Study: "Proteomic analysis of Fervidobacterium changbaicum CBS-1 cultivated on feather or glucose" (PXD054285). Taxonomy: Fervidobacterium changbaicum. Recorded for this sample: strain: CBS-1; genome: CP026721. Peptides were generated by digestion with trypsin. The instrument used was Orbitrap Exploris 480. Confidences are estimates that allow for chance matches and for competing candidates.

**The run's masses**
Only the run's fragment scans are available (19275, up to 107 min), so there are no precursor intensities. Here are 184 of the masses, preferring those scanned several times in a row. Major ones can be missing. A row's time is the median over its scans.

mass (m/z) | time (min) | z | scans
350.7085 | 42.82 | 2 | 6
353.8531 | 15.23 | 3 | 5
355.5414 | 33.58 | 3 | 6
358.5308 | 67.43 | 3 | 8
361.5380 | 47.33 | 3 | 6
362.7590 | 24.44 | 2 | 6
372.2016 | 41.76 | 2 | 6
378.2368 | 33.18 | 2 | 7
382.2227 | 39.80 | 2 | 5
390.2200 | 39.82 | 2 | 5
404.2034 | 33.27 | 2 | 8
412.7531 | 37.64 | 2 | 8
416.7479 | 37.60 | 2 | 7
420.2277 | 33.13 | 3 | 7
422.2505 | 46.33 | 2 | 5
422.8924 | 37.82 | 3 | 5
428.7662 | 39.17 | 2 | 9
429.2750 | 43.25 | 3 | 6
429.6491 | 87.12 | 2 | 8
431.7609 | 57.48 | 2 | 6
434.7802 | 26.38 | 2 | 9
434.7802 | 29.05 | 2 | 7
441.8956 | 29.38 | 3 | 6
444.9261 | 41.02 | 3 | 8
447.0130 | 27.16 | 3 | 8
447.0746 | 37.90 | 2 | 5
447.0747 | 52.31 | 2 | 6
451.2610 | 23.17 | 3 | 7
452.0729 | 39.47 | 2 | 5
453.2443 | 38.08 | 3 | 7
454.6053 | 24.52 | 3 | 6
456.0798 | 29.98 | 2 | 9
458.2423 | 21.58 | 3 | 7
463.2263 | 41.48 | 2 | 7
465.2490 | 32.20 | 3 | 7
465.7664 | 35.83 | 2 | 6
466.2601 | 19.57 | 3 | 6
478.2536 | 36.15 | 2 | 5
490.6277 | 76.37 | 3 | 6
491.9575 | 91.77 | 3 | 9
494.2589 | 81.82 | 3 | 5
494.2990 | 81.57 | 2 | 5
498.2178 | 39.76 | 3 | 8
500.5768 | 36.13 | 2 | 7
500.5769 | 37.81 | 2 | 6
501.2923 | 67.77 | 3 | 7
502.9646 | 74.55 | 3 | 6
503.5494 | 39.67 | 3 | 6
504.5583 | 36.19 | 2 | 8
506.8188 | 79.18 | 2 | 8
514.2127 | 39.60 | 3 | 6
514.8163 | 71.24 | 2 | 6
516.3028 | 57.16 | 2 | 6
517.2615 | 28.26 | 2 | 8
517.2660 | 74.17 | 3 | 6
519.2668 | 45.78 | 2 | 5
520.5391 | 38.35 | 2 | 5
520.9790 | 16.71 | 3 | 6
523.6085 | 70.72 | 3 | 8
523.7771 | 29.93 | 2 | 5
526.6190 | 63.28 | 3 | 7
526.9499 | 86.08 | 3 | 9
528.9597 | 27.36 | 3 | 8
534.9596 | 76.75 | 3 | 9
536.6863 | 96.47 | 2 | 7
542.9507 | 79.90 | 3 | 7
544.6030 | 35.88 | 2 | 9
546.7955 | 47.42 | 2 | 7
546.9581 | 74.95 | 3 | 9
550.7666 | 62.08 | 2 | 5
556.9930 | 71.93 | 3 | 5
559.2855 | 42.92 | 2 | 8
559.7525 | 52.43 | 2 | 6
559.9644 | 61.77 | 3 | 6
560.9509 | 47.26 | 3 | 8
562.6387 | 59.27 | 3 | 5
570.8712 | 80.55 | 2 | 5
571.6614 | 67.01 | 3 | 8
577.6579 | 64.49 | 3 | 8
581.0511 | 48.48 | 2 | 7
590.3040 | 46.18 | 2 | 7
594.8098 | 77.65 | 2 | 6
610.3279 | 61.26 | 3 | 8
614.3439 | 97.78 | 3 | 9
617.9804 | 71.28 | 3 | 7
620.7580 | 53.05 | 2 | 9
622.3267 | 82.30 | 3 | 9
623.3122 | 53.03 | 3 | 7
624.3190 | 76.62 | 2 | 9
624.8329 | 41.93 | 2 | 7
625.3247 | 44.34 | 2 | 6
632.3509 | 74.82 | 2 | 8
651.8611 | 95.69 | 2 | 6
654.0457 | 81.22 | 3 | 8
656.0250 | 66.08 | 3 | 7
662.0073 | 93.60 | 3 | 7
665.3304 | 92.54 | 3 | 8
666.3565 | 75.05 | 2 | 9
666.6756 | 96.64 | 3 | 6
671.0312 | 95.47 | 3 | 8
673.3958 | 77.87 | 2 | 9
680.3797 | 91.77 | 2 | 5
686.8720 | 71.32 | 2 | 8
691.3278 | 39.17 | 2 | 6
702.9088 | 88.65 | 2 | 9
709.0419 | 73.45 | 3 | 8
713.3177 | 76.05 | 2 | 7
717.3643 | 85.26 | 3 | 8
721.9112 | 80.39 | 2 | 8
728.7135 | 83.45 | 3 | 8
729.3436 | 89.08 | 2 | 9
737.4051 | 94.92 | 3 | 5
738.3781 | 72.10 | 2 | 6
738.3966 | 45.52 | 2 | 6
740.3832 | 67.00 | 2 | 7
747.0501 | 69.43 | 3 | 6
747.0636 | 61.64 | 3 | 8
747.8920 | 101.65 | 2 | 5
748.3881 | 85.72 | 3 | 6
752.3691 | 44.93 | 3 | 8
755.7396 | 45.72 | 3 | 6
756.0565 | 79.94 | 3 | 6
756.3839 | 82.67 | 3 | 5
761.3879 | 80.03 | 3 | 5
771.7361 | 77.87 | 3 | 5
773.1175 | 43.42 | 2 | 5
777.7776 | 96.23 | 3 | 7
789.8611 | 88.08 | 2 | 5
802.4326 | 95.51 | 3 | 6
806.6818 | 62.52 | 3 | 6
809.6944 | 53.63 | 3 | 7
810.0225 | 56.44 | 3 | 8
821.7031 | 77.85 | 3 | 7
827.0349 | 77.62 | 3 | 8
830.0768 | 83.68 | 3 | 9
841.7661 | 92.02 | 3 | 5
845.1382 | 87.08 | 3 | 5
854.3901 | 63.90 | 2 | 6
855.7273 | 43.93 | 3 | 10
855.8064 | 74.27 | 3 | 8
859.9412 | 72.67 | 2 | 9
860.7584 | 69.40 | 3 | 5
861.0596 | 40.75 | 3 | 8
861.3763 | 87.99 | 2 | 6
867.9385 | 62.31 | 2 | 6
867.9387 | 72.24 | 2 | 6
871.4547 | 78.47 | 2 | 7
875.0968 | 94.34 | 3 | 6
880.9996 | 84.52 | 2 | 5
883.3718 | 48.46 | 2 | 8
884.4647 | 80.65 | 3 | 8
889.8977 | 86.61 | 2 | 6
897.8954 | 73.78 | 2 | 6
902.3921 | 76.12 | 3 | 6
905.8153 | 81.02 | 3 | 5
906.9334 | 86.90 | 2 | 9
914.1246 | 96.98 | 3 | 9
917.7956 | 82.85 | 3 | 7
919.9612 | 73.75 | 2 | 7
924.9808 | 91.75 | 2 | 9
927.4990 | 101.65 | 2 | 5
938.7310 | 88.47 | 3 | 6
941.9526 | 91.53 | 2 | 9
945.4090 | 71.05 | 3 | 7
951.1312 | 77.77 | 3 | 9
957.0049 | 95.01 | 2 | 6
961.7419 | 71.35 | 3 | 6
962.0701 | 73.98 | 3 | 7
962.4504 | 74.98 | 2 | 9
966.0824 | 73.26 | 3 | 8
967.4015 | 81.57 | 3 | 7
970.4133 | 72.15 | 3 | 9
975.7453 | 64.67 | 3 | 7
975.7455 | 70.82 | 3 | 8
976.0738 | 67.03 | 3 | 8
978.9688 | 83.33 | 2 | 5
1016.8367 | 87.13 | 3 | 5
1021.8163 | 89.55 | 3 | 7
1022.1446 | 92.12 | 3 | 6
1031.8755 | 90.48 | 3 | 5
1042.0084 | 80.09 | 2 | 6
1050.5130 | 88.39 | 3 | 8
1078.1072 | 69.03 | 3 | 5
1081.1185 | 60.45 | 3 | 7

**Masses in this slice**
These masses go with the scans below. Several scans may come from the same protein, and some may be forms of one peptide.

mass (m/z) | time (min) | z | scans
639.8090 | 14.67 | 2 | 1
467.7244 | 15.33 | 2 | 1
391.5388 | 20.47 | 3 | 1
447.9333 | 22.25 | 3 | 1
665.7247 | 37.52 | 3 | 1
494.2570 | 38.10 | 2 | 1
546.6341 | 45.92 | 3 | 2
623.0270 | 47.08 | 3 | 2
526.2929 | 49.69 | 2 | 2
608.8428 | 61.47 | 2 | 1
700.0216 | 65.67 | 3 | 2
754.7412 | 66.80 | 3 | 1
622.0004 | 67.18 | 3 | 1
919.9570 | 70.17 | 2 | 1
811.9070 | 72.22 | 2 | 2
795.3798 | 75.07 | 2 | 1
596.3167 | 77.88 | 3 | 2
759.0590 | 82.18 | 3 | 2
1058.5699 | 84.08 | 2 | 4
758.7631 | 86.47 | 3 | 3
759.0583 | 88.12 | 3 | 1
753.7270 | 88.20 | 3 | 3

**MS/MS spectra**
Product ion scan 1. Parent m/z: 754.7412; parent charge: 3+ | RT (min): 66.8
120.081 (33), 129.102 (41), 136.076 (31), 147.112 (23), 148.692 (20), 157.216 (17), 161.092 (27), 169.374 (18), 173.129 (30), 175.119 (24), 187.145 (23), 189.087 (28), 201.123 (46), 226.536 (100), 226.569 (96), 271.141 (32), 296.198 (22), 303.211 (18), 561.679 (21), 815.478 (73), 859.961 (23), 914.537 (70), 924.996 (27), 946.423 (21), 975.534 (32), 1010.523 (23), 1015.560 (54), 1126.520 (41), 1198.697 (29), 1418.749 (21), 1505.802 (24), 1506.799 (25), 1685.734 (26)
Peak assignments: 136.076 immonium Y | 173.129 a2 | 175.119 y1 | 201.123 b2 | 296.198 b3-H2O | 303.211 y2 | 815.478 y7 | 859.961 y16^2 | 914.537 y8 | 1198.697 y11 | 1418.749 y13 | 1505.802 y14 | 1506.799 y14 isotope
Suggested sequence: VTLTENVSGYNGLVANVEVKR (probable)

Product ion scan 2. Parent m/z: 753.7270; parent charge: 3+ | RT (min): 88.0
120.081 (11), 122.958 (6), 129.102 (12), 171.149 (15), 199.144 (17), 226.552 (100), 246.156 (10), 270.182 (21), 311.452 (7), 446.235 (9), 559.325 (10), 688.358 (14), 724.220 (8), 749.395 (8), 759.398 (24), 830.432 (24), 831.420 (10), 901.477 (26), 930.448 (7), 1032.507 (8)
Peak assignments: 171.149 a2 | 199.144 b2 | 246.156 y2 | 270.182 b3 | 446.235 y4 | 559.325 y5 | 688.358 y6 | 759.398 y7 | 830.432 y8 | 901.477 y9 | 1032.507 y10
Suggested sequence: VVAVIGEIASSNSMAAAEIAEAR (probable)
From: Branched-chain amino acid ABC transporter substrate-binding protein (CBS1_05020, A0ABX5QRP7)

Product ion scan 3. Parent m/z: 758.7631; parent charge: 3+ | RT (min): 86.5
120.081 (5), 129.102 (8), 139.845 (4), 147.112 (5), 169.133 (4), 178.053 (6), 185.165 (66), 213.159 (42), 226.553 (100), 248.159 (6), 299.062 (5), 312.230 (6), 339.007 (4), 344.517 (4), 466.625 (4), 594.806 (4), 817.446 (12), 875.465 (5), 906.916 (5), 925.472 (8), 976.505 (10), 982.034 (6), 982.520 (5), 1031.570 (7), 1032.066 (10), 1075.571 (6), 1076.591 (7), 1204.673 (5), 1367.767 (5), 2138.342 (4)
Peak assignments: 129.102 y1-H2O | 147.112 y1 | 185.165 a2 | 213.159 b2 | 248.159 y2 | 312.230 b3 | 817.446 y15^2 | 875.465 y8 | 925.472 y17^2 | 976.505 y9 | 982.034 y18^2 | 1031.570 y19^2 | 1032.066 y19^2 isotope | 1075.571 y10
Suggested sequence: VIVITDPVAYKVTGAWDVVTK (probable)

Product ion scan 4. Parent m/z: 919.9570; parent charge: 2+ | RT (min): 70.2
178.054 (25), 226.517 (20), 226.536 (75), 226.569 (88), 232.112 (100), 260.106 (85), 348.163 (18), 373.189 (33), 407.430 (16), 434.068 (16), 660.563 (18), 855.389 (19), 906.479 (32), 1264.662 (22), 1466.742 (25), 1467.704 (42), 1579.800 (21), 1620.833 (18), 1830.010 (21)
Peak assignments: 232.112 a2 | 260.106 b2 | 373.189 b3 | 906.479 y8 | 1264.662 y12 | 1579.800 y15
Suggested sequence: C(+57.02)VLSDSGTISEETSILK (probable)

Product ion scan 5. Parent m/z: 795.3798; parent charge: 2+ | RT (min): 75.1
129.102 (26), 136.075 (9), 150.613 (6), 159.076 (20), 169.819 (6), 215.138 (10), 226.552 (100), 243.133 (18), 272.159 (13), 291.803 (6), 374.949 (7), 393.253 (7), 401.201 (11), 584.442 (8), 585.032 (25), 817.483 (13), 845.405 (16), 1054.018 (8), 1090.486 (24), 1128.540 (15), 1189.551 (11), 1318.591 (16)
Peak assignments: 129.102 y1-H2O | 136.075 immonium Y | 159.076 b2 | 272.159 b3 | 393.253 y3 | 401.201 b4 | 845.405 y7 | 1090.486 y9 | 1189.551 y10 | 1318.591 y11
Suggested sequence: SAIEVNMSYSDFVK (probable)

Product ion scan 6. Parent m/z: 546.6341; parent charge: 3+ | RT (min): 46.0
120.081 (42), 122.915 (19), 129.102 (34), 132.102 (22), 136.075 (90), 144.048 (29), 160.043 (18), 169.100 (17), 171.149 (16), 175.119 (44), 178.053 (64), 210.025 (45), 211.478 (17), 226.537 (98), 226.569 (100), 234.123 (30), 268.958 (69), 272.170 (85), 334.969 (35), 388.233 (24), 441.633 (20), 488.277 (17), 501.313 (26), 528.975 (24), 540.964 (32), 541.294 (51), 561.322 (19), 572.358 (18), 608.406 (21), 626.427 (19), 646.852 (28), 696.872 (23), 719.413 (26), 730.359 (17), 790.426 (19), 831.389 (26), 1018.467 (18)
Peak assignments: 120.081 immonium F | 136.075 immonium Y | 175.119 y1 | 388.233 y4 | 501.313 y5 | 540.964 prec-NH3^3 | 541.294 prec-NH3^3 isotope | 572.358 y6 | 696.872 b12^2 | 719.413 y7
Suggested sequence: RLDRYSQFALAAAR (probable)

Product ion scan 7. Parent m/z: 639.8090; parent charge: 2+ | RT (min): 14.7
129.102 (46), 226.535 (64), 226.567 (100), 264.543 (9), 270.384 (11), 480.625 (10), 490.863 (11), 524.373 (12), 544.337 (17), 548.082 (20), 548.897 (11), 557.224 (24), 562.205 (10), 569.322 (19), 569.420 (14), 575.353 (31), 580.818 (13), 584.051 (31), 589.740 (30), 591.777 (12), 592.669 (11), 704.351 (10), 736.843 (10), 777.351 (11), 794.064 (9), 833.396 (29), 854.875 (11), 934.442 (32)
Peak assignments: 704.351 y7 | 833.396 y8 | 934.442 y9
Suggested sequence: SEKTEAANAMAR (probable)
From: Branched-chain amino acid ABC transporter substrate-binding protein (CBS1_05020, A0ABX5QRP7)

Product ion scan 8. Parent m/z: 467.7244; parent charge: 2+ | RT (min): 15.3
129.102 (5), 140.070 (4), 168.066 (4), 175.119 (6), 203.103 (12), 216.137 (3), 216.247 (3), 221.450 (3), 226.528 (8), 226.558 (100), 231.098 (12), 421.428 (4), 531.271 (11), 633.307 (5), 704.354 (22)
Peak assignments: 175.119 y1 | 203.103 a2 | 231.098 b2 | 633.307 y6 | 704.354 y7
Suggested sequence: TEAANAMAR (probable)
From: Branched-chain amino acid ABC transporter substrate-binding protein (CBS1_05020, A0ABX5QRP7)

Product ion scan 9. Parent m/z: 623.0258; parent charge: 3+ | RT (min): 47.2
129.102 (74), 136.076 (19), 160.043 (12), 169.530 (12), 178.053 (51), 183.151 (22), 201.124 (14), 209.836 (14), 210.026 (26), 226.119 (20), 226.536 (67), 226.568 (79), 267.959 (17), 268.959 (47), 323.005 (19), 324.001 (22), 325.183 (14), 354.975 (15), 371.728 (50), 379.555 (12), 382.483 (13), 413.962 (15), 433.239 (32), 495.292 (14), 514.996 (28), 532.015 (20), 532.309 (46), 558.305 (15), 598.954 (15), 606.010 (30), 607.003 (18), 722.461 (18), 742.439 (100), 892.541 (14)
Peak assignments: 129.102 y1-H2O | 371.728 y7^2 | 433.239 y4 | 495.292 PQVAV internal | 532.309 y5 | 722.461 b7 | 742.439 y7 | 892.541 b9-H2O
Suggested sequence: KVPQVAVTSTNPLVTQGK (uncertain)
From: Branched-chain amino acid ABC transporter substrate-binding protein (CBS1_05020, A0ABX5QRP7), if the peptide is right

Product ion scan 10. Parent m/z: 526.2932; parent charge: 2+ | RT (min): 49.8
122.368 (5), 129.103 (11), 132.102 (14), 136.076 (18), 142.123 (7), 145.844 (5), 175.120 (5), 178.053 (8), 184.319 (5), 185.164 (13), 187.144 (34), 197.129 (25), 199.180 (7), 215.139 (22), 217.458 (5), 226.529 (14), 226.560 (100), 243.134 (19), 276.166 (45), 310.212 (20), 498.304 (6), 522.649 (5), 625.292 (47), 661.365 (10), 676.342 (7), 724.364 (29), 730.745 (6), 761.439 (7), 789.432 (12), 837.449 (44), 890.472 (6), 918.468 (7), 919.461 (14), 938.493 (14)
Peak assignments: 136.076 immonium Y | 175.120 y1 | 187.144 a2 | 197.129 b2-H2O | 215.139 b2 | 276.166 y2 | 310.212 b3-H2O | 625.292 y5 | 724.364 y6 | 837.449 y7 | 938.493 y8
Suggested sequence: ITLVYADTR (secure)
From: Branched-chain amino acid ABC transporter substrate-binding protein (CBS1_05020, A0ABX5QRP7)

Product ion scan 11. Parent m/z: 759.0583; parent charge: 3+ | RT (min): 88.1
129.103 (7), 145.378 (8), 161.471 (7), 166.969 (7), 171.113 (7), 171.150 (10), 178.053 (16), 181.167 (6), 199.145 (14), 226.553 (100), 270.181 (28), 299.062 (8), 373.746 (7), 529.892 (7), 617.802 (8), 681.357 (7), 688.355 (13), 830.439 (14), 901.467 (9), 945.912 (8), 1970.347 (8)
Compared with scan 2, the neutral mass is about 15.99 Da heavier. Recurring here: that scan's b2, b3, y6, y8 and y9.
Peak assignments: 171.150 a2 | 199.145 b2 | 270.181 b3 | 688.355 y6 | 830.439 y8 | 901.467 y9
Suggested sequence: VVAVIGEIASSNSM(+15.99)AAAEIAEAR (uncertain)
From: Branched-chain amino acid ABC transporter substrate-binding protein (CBS1_05020, A0ABX5QRP7), if the peptide is right

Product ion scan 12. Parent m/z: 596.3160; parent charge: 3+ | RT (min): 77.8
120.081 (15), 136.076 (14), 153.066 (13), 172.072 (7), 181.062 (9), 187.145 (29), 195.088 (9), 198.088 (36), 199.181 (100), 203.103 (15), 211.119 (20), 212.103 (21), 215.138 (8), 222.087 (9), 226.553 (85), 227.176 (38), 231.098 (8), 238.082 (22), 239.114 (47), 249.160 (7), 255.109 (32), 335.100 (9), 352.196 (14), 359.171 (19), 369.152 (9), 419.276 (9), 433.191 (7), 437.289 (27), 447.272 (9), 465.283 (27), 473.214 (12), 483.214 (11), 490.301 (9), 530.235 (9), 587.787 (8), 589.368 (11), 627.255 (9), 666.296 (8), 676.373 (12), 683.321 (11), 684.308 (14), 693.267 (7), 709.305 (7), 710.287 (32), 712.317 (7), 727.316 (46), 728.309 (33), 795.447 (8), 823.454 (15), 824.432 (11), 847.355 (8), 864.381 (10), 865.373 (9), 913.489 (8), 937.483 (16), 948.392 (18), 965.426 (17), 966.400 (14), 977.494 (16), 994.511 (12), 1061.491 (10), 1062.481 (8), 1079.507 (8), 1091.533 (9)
Peak assignments: 136.076 immonium Y | 203.103 a2 | 231.098 b2 | 627.255 b6-H2O | 728.309 b7-H2O
Suggested sequence: TEADEVTYNLHIIIR (outside chance) or TEADEVTYNLHIILR (outside chance)
From: Metal-dependent carboxypeptidase (CBS1_01700, A0ABX5QQ39), if the peptide is right

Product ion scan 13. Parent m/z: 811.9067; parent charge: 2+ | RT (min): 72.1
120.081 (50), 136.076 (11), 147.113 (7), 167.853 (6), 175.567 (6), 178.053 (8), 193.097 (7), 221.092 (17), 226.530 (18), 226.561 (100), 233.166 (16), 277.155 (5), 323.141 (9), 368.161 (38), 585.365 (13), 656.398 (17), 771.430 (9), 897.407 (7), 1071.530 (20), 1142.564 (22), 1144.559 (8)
Peak assignments: 120.081 immonium F | 136.076 immonium Y | 147.113 y1 | 193.097 a2 | 221.092 b2 | 368.161 b3 | 585.365 y5 | 656.398 y6 | 771.430 y7 | 1071.530 y11 | 1142.564 y12
Suggested sequence: GYFIAGDGADAPELVK (secure)
From: Branched-chain amino acid ABC transporter substrate-binding protein (CBS1_05020, A0ABX5QRP7)

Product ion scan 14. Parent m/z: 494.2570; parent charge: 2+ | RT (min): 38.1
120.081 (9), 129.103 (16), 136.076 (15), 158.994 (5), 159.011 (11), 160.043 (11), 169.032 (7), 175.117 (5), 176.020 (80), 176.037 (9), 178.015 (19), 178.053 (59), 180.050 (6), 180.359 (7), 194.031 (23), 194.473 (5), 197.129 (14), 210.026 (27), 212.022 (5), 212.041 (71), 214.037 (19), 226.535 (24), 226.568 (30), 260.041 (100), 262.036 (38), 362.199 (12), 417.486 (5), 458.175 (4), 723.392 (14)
Peak assignments: no ion series assigned
Suggested sequence: no peptide assigned

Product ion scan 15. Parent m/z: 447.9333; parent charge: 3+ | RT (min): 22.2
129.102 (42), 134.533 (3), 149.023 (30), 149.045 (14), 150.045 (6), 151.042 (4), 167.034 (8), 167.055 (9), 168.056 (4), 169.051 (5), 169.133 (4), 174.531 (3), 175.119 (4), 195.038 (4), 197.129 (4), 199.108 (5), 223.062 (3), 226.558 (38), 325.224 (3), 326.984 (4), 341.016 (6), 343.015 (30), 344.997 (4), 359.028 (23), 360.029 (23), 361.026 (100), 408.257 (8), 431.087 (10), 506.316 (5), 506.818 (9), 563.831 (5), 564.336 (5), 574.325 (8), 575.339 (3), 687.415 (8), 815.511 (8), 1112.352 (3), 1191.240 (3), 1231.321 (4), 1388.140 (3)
Peak assignments: 175.119 y1 | 199.108 b2-NH3 | 408.257 y7^2 | 506.316 y9^2 | 563.831 y10^2 | 564.336 y10^2 isotope | 574.325 y5 | 575.339 b11-H2O^2 | 687.415 y6 | 815.511 y7
Suggested sequence: SKDPVKINTAIR (probable)
From: Branched-chain amino acid ABC transporter substrate-binding protein (CBS1_05020, A0ABX5QRP7)

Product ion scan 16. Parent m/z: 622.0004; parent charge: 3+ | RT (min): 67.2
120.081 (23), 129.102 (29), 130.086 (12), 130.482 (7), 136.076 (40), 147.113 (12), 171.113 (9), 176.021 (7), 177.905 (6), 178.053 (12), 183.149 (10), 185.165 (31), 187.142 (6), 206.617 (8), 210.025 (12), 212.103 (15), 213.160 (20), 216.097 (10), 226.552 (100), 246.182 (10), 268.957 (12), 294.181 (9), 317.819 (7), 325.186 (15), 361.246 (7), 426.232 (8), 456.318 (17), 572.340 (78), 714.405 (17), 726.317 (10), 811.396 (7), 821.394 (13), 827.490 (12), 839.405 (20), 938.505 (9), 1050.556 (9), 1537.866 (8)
Peak assignments: 120.081 immonium F | 129.102 y1-H2O | 130.086 y1-NH3 | 136.076 immonium Y | 147.113 y1 | 171.113 b2 | 246.182 y2 | 456.318 y4 | 714.405 y6 | 821.394 b7-H2O | 827.490 y7 | 839.405 b7
Suggested sequence: IGRYDFSPTLEEPIVK (probable)

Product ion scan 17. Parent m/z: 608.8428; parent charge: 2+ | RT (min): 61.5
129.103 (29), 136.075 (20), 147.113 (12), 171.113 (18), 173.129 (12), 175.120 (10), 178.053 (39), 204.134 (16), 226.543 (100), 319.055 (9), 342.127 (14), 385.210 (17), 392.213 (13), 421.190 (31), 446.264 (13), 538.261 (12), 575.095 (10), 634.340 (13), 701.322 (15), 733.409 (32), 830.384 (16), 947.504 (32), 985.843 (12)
Peak assignments: 129.103 y1-H2O | 147.113 y1 | 171.113 b2 | 204.134 y2 | 385.210 b4 | 392.213 y4 | 634.340 y6 | 733.409 y7 | 947.504 y9
Suggested sequence: LGVDVVIESTGK (secure)

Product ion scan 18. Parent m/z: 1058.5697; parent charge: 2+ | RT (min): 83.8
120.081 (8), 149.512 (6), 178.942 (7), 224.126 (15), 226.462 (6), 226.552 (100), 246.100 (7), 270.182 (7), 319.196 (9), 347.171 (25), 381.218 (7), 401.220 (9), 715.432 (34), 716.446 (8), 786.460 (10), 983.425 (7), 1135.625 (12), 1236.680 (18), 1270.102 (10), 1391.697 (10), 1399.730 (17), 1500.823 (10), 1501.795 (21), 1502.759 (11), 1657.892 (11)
Peak assignments: 120.081 immonium F | 270.182 LGV internal | 319.196 y3 | 347.171 b3 | 715.432 y7 | 786.460 y8 | 1135.625 y11 | 1236.680 y12 | 1399.730 y13 | 1500.823 y14
Suggested sequence: FAQLGVTYTTTFAPVTVTAK (probable)

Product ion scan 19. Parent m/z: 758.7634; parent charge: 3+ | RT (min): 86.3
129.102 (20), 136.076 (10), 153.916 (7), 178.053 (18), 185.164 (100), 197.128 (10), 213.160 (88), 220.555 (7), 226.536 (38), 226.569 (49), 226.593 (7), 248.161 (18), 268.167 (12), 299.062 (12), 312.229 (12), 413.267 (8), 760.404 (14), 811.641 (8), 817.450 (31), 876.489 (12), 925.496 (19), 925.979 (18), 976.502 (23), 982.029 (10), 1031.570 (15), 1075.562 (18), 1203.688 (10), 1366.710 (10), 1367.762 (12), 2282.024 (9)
The same precursor as scan 3 and at about the same time. Shared peaks include scan 3's b2, b3, y2, y9, y10, y15^2, y18^2 and y19^2.
Peak assignments: 129.102 y1-H2O | 136.076 immonium Y | 185.164 a2 | 197.128 PV internal | 213.160 b2 | 248.161 y2 | 268.167 PVA internal | 312.229 b3 | 760.404 y14-NH3^2 | 817.450 y15^2 | 925.496 y17^2 | 976.502 y9 | 982.029 y18^2 | 1031.570 y19^2 | 1075.562 y10 | 1203.688 y11 | 1366.710 y12
Suggested sequence: VIVITDPVAYKVTGAWDVVTK (probable)

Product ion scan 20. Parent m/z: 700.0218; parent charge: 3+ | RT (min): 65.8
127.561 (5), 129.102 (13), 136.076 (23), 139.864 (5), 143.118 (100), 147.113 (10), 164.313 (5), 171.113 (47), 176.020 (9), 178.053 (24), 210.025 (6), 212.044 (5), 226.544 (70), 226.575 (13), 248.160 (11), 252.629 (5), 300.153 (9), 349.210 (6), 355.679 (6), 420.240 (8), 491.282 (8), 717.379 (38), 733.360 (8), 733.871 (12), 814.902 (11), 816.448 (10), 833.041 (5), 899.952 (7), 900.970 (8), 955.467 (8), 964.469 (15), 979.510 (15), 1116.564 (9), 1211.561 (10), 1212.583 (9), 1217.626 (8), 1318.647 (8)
Peak assignments: 129.102 y1-H2O | 136.076 immonium Y | 143.118 a2 | 147.113 y1 | 171.113 b2 | 248.160 y2 | 300.153 b3 | 349.210 y3 | 420.240 y4 | 491.282 y5 | 717.379 y7 | 733.360 y13^2 | 814.902 y14^2 | 816.448 y8 | 899.952 y16^2 | 955.467 y17-H2O^2 | 964.469 y17^2 | 979.510 y9 | 1116.564 y10 | 1217.626 y11 | 1318.647 y12
Suggested sequence: AVEGLYFTTHYVPEAATTK (secure)
From: Branched-chain amino acid ABC transporter substrate-binding protein (CBS1_05020, A0ABX5QRP7)

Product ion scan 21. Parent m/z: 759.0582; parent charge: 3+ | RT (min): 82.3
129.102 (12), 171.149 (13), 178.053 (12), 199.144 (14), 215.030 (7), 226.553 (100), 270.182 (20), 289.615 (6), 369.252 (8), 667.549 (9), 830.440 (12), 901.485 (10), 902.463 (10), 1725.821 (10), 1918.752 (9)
Against scan 2, this peptide measures about 15.99 Da heavier. Recurring here: scan 2's b2, b3, y8 and y9.
Peak assignments: 171.149 a2 | 199.144 b2 | 270.182 b3 | 369.252 b4 | 830.440 y8 | 901.485 y9
Suggested sequence: VVAVIGEIASSNSM(+15.99)AAAEIAEAR (uncertain)
From: Branched-chain amino acid ABC transporter substrate-binding protein (CBS1_05020, A0ABX5QRP7), if the peptide is right

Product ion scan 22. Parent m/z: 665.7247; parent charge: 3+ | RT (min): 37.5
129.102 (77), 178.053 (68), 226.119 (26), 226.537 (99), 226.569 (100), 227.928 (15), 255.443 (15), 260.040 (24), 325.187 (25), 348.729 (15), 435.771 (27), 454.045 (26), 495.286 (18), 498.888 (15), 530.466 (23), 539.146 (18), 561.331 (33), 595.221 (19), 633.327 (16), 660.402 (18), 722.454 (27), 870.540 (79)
Peak assignments: 129.102 y1-H2O | 325.187 VPQ internal | 435.771 y8^2 | 561.331 y5 | 660.402 y6 | 722.454 b7 | 870.540 y8
Suggested sequence: KVPQVAVTSTNPLVTQGKK (uncertain)
From: Branched-chain amino acid ABC transporter substrate-binding protein (CBS1_05020, A0ABX5QRP7), if the peptide is right

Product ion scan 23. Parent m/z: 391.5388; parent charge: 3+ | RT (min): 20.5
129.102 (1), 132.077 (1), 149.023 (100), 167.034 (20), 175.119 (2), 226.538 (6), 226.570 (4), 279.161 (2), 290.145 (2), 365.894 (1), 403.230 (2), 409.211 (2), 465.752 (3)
Peak assignments: 175.119 y1 | 290.145 y2 | 403.230 y3 | 409.211 y6^2 | 465.752 y7^2
Suggested sequence: NQLREEIDR (probable)

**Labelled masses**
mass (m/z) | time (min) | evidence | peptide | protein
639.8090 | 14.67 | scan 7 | SEKTEAANAMAR | Branched-chain amino acid ABC transporter substrate-binding protein (A0ABX5QRP7)
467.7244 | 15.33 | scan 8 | TEAANAMAR | Branched-chain amino acid ABC transporter substrate-binding protein (A0ABX5QRP7)
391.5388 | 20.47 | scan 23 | NQLREEIDR | -
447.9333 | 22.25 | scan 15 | SKDPVKINTAIR | Branched-chain amino acid ABC transporter substrate-binding protein (A0ABX5QRP7)
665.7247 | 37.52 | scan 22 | KVPQVAVTSTNPLVTQGKK (uncertain) | Branched-chain amino acid ABC transporter substrate-binding protein (A0ABX5QRP7), if the peptide is right
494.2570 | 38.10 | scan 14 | unknown | -
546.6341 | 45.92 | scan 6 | RLDRYSQFALAAAR | -
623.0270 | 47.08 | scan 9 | KVPQVAVTSTNPLVTQGK (uncertain) | Branched-chain amino acid ABC transporter substrate-binding protein (A0ABX5QRP7), if the peptide is right
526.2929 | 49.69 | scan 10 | ITLVYADTR | Branched-chain amino acid ABC transporter substrate-binding protein (A0ABX5QRP7)
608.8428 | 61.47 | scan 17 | LGVDVVIESTGK | -
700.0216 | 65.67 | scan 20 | AVEGLYFTTHYVPEAATTK | Branched-chain amino acid ABC transporter substrate-binding protein (A0ABX5QRP7)
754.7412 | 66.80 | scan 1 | VTLTENVSGYNGLVANVEVKR | -
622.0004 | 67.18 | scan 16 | IGRYDFSPTLEEPIVK | -
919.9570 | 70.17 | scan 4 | C(+57.02)VLSDSGTISEETSILK | -
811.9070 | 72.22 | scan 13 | GYFIAGDGADAPELVK | Branched-chain amino acid ABC transporter substrate-binding protein (A0ABX5QRP7)
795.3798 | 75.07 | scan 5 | SAIEVNMSYSDFVK | -
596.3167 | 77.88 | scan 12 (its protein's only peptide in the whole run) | TEADEVTYNLHIIIR (only a guess) | Metal-dependent carboxypeptidase (A0ABX5QQ39), if the peptide is right (rests on one peptide)
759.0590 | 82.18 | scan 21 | VVAVIGEIASSNSM(+15.99)AAAEIAEAR (uncertain) | Branched-chain amino acid ABC transporter substrate-binding protein (A0ABX5QRP7), if the peptide is right
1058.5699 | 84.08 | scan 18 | FAQLGVTYTTTFAPVTVTAK | -
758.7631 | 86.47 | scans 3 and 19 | VIVITDPVAYKVTGAWDVVTK | -
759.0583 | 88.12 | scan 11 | VVAVIGEIASSNSM(+15.99)AAAEIAEAR (uncertain) | Branched-chain amino acid ABC transporter substrate-binding protein (A0ABX5QRP7), if the peptide is right
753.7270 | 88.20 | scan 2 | VVAVIGEIASSNSMAAAEIAEAR | Branched-chain amino acid ABC transporter substrate-binding protein (A0ABX5QRP7)

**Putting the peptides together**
- Scans 2, 7, 8, 10, 13, 15 and 20: 7 peptides of Branched-chain amino acid ABC transporter substrate-binding protein (CBS1_05020, A0ABX5QRP7). These scans cover residues 58-78, 85-107, 235-250, 255-273 and 313-324 of its 370 residues. Scans 9, 11, 21 and 22 may belong here too.